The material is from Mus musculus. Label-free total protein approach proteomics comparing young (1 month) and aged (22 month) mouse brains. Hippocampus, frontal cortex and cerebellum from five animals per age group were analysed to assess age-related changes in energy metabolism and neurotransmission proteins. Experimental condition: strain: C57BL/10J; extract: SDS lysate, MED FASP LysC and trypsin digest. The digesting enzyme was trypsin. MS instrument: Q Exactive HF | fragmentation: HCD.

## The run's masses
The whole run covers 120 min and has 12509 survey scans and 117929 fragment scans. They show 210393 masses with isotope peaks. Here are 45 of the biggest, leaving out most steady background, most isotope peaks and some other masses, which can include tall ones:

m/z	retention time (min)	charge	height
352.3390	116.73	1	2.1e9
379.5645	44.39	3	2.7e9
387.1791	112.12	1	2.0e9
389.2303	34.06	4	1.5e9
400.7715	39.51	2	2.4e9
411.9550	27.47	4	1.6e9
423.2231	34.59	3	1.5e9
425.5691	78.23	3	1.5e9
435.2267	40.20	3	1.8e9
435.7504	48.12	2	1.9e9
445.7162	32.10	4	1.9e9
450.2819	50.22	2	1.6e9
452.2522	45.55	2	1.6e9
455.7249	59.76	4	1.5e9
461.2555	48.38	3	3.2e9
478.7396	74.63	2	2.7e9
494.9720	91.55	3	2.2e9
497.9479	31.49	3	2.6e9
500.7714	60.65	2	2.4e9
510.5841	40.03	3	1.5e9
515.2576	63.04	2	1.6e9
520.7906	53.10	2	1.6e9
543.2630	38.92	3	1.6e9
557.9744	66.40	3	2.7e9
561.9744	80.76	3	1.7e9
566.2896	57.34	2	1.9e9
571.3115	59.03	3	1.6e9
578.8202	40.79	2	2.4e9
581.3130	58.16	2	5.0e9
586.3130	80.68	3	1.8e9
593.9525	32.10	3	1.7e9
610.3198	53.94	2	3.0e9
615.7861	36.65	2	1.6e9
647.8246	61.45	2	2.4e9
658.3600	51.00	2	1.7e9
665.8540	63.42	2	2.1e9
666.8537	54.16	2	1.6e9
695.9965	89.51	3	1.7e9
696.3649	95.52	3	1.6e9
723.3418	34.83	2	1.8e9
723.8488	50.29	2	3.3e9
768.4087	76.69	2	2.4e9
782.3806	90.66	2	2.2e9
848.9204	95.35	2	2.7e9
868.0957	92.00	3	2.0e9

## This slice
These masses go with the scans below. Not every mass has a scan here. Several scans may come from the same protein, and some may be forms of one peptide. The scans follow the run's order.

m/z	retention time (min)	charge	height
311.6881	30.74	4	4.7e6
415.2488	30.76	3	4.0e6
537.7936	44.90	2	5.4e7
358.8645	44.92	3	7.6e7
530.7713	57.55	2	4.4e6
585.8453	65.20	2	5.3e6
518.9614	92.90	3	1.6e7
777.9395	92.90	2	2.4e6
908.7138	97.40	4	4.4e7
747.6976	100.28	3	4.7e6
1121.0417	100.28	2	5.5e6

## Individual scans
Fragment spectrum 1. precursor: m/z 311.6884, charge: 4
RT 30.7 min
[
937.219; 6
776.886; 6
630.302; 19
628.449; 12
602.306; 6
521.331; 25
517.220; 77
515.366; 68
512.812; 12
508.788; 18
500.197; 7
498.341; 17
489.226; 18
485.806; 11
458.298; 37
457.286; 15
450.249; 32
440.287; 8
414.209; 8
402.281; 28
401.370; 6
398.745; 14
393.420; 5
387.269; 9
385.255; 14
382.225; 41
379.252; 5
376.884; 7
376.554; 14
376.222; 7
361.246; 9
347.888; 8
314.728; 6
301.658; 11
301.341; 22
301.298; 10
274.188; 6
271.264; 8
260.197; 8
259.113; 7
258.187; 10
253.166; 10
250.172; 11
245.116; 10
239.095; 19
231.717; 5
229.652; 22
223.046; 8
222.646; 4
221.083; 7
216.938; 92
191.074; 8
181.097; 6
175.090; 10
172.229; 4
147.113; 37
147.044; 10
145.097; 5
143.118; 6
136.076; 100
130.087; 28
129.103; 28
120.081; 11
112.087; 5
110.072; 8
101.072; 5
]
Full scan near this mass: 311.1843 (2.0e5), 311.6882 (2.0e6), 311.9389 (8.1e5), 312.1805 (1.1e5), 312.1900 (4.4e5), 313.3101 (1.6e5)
Peak identities: 147.113 y1 +K, 402.281 y3 +RV, 515.366 y4 +I, 258.187 y4^2, 628.449 y5 +I, 314.728 y5^2, 379.252 y6^2 +E, 253.166 y6^3, 485.806 y8^2 +RG, 521.331 y9^2 +A, 347.888 y9^3, 382.225 y10^3 +C, 129.103 y1-H2O, 130.087 y1-NH3, 385.255 y3-NH3, 498.341 y4-NH3, 512.812 y9-NH3^2, 175.090 a2, 414.209 int ARGE, 112.087 imm(R-NH3)
Top candidate: VCARGEIIRVK
Estimated confidence: very strong
Other candidates: none
Source protein: Inorganic pyrophosphatase (Ppa1, Q9D819)

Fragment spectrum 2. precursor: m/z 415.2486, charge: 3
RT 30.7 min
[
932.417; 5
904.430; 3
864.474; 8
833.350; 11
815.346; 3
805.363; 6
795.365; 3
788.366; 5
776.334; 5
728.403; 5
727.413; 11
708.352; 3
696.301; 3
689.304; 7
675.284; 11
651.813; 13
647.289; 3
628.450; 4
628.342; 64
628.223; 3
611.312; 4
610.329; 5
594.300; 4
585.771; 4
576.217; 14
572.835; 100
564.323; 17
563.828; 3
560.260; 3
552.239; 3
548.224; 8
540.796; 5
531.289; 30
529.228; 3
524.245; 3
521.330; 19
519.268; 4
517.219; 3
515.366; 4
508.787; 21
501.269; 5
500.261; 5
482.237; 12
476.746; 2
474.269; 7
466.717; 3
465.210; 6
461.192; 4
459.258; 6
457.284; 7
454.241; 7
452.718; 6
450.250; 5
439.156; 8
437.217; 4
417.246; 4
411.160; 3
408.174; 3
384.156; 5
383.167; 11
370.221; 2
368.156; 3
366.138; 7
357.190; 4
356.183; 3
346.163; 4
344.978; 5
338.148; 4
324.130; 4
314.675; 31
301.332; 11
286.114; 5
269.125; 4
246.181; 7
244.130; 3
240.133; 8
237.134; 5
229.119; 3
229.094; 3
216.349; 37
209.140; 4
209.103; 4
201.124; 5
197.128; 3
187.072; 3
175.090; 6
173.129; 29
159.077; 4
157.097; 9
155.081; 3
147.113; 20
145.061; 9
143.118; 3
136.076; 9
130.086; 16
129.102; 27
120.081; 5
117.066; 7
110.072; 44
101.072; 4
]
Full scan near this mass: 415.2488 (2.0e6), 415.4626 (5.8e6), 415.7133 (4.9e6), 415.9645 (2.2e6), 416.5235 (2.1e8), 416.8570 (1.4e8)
The same neutral mass as scan 1, at another charge and at about the same time. Recurring here: that scan's y1, y4, y5 and y9^2.
Peak identities: 147.113 y1 +K, 246.181 y2 +V, 515.366 y4 +IR, 628.450 y5 +I, 521.330 y9^2, 572.835 y10^2 +C, 129.102 y1-H2O, 130.086 y1-NH3, 563.828 y10-H2O^2, 564.323 y10-NH3^2, 356.183 b7-H2O^2, 175.090 a2
Top candidate: VCARGEIIRVK
Estimated confidence: very strong
Other candidates: none
Source protein: Inorganic pyrophosphatase (Ppa1, Q9D819)

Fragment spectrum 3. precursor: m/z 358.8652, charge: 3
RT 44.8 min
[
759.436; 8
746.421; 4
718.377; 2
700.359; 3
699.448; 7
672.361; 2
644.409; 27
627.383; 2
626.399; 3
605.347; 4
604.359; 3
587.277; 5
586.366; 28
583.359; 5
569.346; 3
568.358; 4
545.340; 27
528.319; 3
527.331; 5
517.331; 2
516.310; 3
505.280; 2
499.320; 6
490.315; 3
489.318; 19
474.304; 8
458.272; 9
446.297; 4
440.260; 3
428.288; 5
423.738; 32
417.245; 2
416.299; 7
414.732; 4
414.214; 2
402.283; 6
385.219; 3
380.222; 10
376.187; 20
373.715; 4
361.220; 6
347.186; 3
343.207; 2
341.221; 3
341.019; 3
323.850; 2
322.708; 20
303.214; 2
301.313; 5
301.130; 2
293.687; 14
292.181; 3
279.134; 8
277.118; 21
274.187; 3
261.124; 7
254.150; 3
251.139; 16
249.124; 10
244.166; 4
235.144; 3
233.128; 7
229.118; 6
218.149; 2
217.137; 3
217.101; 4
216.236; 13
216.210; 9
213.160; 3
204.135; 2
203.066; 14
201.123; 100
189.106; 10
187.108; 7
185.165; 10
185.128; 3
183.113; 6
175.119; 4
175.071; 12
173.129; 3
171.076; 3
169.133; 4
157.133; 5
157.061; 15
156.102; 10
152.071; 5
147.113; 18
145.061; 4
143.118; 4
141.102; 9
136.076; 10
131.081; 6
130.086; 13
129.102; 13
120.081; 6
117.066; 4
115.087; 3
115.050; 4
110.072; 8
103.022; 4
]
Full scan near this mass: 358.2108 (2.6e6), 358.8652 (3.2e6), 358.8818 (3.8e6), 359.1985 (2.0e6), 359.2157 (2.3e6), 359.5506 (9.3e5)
Peak identities: 147.113 y1 +K, 416.299 y3 +RL, 545.340 y4 +E, 644.409 y5 +V, 322.708 y5^2, 759.436 y6 +D, 380.222 y6^2, 423.738 y7^2 +S, 229.118 b2 +DI, 129.102 y1-H2O, 130.086 y1-NH3, 527.331 y4-H2O, 528.319 y4-NH3, 626.399 y5-H2O, 627.383 y5-NH3, 414.732 y7-H2O^2, 201.123 a2, 385.219 int VER
Top candidate: DISDVERLK
Estimated confidence: very strong
Other candidates: none
Source protein: Inorganic pyrophosphatase (Ppa1, Q9D819)

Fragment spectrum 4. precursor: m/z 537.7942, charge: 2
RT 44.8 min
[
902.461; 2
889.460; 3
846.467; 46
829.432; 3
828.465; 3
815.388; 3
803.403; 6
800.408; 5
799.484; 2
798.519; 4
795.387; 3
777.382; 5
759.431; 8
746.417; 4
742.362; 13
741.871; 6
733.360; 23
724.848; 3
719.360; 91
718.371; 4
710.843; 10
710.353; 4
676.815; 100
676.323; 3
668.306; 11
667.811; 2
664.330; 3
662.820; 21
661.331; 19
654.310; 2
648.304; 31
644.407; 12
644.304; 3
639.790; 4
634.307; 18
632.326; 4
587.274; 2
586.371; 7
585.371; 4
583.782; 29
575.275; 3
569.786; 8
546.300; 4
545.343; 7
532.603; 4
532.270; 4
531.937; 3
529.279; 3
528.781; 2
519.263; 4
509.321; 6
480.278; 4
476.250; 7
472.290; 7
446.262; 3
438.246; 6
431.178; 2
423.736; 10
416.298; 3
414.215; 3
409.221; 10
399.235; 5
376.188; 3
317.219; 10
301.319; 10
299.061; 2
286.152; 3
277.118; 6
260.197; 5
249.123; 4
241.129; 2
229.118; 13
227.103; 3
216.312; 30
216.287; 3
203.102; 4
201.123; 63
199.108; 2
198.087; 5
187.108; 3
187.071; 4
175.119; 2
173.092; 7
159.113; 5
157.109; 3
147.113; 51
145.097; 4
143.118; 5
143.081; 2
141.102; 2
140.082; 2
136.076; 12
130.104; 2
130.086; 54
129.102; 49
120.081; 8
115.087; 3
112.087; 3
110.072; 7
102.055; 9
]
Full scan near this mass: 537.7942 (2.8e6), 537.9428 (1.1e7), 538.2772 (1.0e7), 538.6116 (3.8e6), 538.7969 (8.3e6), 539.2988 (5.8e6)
The same neutral mass as scan 3, in a different charge state and at about the same time. Recurring here: scan 3's b2, y1, y3, y4, y5, y6 and y7^2.
Peak identities: 147.113 y1 +K, 260.197 y2 +L, 416.298 y3 +R, 545.343 y4 +E, 644.407 y5 +V, 759.431 y6 +D, 846.467 y7 +S, 423.736 y7^2, 480.278 y8^2 +I, 229.118 b2 +DI, 431.178 b4 +SD, 815.388 b7 +VER, 129.102 y1-H2O, 130.086 y1-NH3, 828.465 y7-H2O, 829.432 y7-NH3, 201.123 a2, 529.279 precursor-NH3^2, 399.235 int ERL, 102.055 imm(E), 112.087 imm(R-NH3), 130.104 y1-H2O+i
Top candidate: DISDVERLK
Estimated confidence: very strong
Other candidates: none
Source protein: Inorganic pyrophosphatase (Ppa1, Q9D819)

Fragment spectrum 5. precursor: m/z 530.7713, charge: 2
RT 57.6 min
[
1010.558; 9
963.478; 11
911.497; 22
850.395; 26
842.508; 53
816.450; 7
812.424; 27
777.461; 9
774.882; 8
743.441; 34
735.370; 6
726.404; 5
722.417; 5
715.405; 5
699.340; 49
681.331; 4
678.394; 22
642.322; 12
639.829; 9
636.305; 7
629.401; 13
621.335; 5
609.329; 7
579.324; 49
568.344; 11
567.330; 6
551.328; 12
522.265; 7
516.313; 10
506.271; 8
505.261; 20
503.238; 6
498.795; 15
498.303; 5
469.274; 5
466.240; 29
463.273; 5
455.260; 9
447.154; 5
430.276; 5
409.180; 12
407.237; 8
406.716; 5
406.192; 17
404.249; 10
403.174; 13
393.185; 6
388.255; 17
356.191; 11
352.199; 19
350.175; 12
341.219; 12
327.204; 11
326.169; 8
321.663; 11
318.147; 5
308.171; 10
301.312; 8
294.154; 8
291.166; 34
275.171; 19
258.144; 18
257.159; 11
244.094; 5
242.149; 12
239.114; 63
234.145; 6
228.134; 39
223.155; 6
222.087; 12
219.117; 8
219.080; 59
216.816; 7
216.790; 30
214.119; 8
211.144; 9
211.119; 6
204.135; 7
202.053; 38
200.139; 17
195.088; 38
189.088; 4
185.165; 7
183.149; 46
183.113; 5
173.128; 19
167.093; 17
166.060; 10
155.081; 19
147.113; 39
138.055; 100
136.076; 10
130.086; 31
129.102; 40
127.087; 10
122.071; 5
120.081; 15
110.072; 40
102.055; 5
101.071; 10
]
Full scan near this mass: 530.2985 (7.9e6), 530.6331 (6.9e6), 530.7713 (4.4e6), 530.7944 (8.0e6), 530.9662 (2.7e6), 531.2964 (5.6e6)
Peak identities: 147.113 y1 +K, 234.145 y2 +S, 291.166 y3 +G, 404.249 y4 +I, 636.305 y6 +CE, 735.370 y7 +V, 850.395 y8 +D, 963.478 y9 +I, 211.144 b2 +PI, 326.169 b3 +D, 129.102 y1-H2O, 130.086 y1-NH3, 258.144 y5-H2O^2, 183.149 a2, 102.055 imm(E)
Top candidate: PIDVCEIGSK
Estimated confidence: very strong
Other candidates: none
Source protein: Inorganic pyrophosphatase (Ppa1, Q9D819) (or a close relative)

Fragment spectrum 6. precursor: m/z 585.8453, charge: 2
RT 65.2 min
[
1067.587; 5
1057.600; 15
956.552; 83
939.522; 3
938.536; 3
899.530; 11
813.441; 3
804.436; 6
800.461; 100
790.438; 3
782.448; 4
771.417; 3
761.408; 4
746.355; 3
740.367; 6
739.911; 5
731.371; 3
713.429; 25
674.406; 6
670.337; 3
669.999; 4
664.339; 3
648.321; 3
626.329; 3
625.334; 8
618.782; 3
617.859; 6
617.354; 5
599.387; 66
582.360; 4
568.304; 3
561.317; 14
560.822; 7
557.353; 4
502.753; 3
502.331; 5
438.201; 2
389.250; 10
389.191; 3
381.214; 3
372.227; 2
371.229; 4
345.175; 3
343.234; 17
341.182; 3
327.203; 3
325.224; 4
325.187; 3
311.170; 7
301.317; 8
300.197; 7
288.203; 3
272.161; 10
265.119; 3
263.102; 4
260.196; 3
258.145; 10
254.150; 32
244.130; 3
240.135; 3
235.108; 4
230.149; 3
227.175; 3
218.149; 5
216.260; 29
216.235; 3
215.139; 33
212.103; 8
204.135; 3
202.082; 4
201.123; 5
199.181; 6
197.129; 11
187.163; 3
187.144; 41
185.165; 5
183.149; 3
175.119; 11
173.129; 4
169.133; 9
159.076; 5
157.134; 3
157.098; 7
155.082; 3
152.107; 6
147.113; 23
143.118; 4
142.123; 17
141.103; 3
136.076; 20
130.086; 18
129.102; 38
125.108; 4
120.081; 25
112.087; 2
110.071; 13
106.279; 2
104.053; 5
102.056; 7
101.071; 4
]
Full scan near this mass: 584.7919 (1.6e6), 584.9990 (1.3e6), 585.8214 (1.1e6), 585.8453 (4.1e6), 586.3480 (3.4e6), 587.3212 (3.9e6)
Peak identities: 175.119 y1 +R, 288.203 y2 +I, 389.250 y3 +T, 502.331 y4 +I, 599.387 y5 +P, 300.197 y5^2, 713.429 y6 +N, 800.461 y7 +S, 899.530 y8 +V, 956.552 y9 +G, 1057.600 y10 +T, 215.139 b2 +LT, 272.161 b3 +G, 371.229 b4 +V, 372.227 y3-NH3, 582.360 y5-NH3, 938.536 y9-H2O, 939.522 y9-NH3, 197.129 b2-H2O, 254.150 b3-H2O, 187.144 a2, 343.234 a4, 129.102 int GV-CO, 157.098 int GV, 159.076 int TG, 202.082 int SN, 212.103 int NP, 240.135 int TGV-H2O, 244.130 int GVS, 258.145 int TGV, 325.187 int NPI, 345.175 int TGVS, 112.087 imm(R-NH3)
Top candidate: LTGVSNPITIR
Estimated confidence: very strong
Other candidates: none
Source protein: Olfactomedin 2 (Olfm2, A0A1L1SQX6)

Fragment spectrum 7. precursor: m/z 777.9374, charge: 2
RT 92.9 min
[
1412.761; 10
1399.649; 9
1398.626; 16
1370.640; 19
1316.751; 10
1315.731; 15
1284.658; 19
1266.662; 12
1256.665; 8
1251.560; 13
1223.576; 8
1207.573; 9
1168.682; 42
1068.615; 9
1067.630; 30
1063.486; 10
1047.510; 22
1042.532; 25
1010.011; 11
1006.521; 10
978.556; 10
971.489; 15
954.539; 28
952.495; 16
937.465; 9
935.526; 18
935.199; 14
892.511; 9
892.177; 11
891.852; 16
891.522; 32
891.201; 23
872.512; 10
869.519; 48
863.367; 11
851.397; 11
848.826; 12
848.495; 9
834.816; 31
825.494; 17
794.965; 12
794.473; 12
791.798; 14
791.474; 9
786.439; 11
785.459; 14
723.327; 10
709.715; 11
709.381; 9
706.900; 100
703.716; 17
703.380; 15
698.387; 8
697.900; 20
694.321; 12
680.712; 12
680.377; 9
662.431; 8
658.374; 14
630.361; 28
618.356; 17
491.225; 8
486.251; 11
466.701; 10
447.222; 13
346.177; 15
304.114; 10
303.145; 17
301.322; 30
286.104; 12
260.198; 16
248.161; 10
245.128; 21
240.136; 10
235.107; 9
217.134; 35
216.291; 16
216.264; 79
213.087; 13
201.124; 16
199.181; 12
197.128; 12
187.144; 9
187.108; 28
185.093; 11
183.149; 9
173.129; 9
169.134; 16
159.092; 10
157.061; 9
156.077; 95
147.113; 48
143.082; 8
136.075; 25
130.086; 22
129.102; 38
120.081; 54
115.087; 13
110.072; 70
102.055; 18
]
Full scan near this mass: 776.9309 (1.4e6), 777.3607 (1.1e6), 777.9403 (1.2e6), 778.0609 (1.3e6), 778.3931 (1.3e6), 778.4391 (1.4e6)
Peak identities: 147.113 y1 +K, 260.198 y2 +L, 662.431 y5 +RVF, 825.494 y6 +Y, 954.539 y7 +E, 1067.630 y8 +L, 1168.682 y9 +T, 1315.731 y10 +F, 658.374 y10^2, 706.900 y11^2 +P, 143.082 b2 +AA, 240.136 b3 +P, 129.102 y1-H2O, 130.086 y1-NH3, 697.900 y11-H2O^2, 698.387 y11-NH3^2, 115.087 a2, 346.177 int PFT, 102.055 imm(E), 120.081 imm(F), 136.075 imm(Y)
Top candidate: AAPFTLEYRVFLK
Estimated confidence: very strong
Other candidates: none
Source protein: Inorganic pyrophosphatase (Ppa1, Q9D819)
Likely co-fragmented peptide: WERLTVADALEPVQFEDGQK/3 at m/z 777.72, with 447.222 y4, 723.327 y6, 971.489 b8, 1042.532 b9, 1047.510 y9, 1284.658 b11

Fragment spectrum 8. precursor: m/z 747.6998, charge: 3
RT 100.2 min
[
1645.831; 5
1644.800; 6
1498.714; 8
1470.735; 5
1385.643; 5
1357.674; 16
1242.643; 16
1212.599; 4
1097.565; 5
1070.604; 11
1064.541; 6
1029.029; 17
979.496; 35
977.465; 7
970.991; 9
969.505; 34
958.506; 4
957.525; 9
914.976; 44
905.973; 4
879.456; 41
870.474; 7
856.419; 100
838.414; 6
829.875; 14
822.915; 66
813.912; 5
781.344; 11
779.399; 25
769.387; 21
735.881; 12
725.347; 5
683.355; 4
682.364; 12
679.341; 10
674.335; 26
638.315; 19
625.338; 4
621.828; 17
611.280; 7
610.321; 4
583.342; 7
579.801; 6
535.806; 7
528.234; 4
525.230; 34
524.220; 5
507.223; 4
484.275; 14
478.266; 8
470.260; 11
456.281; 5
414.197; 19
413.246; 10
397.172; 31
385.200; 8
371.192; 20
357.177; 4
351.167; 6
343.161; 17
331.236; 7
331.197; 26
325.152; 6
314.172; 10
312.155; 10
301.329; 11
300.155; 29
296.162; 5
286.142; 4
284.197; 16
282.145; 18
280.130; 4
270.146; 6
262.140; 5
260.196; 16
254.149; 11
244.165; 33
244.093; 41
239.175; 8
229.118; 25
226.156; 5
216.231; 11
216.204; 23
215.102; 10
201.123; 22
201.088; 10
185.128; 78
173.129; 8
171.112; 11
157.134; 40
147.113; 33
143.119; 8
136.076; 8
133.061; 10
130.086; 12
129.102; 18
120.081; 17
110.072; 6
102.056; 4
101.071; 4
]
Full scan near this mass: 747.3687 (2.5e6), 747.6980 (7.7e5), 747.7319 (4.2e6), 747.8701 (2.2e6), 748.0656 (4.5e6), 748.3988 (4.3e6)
Peak identities: 147.113 y1 +K, 262.140 y2 +D, 674.335 y6, 977.465 y9 +CSL, 781.344 y15^2, 829.875 y16^2 +P, 185.128 b2 +AI, 284.197 b3 +V, 470.260 b5 +DA, 583.342 b6 +L, 129.102 y1-H2O, 130.086 y1-NH3, 157.134 a2, 102.056 imm(E)
Top candidate: AIVDALPPPCESACSLPTDVDK
Estimated confidence: strong
Other candidates: none
Source protein: Inorganic pyrophosphatase (Ppa1, Q9D819)
Likely co-fragmented peptide: LAVEALSSLDGDLSGRYYALK/3 at m/z 747.73, with 260.196 y2, 331.236 y3, 484.275 b5, 1070.604 y9, 1242.643 y11, 1357.674 y12

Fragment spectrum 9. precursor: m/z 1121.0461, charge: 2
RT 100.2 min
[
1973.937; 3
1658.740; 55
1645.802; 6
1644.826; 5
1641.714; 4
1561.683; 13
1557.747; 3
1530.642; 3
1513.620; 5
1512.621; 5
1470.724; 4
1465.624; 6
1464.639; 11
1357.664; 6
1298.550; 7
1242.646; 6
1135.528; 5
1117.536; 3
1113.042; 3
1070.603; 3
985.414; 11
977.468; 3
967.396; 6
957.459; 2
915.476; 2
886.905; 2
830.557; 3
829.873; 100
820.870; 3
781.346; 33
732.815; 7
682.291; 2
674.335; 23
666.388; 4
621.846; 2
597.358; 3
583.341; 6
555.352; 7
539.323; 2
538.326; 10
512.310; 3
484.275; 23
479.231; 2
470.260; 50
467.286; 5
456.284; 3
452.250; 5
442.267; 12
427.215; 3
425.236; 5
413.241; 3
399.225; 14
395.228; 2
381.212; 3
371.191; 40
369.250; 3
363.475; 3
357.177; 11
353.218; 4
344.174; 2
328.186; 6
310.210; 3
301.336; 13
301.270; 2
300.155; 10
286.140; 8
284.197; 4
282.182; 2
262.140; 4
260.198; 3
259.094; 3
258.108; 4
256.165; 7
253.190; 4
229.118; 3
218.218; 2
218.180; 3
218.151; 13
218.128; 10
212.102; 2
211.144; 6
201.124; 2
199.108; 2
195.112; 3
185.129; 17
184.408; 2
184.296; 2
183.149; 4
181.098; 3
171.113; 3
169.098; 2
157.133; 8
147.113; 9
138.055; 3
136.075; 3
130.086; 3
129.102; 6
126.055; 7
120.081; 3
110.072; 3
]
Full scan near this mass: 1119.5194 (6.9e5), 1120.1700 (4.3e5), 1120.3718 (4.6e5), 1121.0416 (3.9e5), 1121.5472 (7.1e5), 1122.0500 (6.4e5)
Same neutral mass as scan 8, in a different charge state and at about the same time. Recurring here: that scan's b5, b6, y1, y2, y6, y9, y15^2 and y16^2.
Peak identities: 147.113 y1 +K, 262.140 y2 +D, 674.335 y6, 977.468 y9 +CSL, 1135.528 y11 +SA, 1464.639 y14 +PCE, 732.815 y14^2, 1561.683 y15 +P, 781.346 y15^2, 1658.740 y16 +P, 829.873 y16^2, 185.129 b2 +AI, 284.197 b3 +V, 399.225 b4 +D, 470.260 b5 +A, 583.341 b6 +L, 129.102 y1-H2O, 130.086 y1-NH3, 1641.714 y16-NH3, 820.870 y16-H2O^2, 381.212 b4-H2O, 452.250 b5-H2O, 157.133 a2, 442.267 a5, 555.352 a6, 171.113 int PT-CO, 181.098 int PT-H2O, 183.149 int LP-CO, 195.112 int PP, 199.108 int PT, 201.124 int SL, 211.144 int LP, 282.182 int ALP, 286.140 int VDA, 300.155 int DAL, 328.186 int IVD
Top candidate: AIVDALPPPCESACSLPTDVDK
Estimated confidence: very strong
Other candidates: none
Source protein: Inorganic pyrophosphatase (Ppa1, Q9D819)

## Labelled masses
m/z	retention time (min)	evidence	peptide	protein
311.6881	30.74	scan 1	VCARGEIIRVK	Ppa1
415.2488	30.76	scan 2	VCARGEIIRVK	Ppa1
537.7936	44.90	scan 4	DISDVERLK	Ppa1
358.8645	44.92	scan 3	DISDVERLK	Ppa1
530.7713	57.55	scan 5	PIDVCEIGSK	Ppa1 (or a close relative)
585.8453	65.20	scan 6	LTGVSNPITIR	Olfm2
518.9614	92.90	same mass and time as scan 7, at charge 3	AAPFTLEYRVFLK	Ppa1
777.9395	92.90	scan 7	AAPFTLEYRVFLK	Ppa1
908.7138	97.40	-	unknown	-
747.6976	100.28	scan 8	AIVDALPPPCESACSLPTDVDK	Ppa1
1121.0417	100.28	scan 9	AIVDALPPPCESACSLPTDVDK	Ppa1

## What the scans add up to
- Scans 1, 2, 3, 4, 5, 7, 8 and 9: 5 peptides of Inorganic pyrophosphatase (Ppa1, Q9D819). These scans cover residues 10-22, 119-139, 171-179 and 261-282 of its 289 residues. 1 of the peptides could also come from a close relative.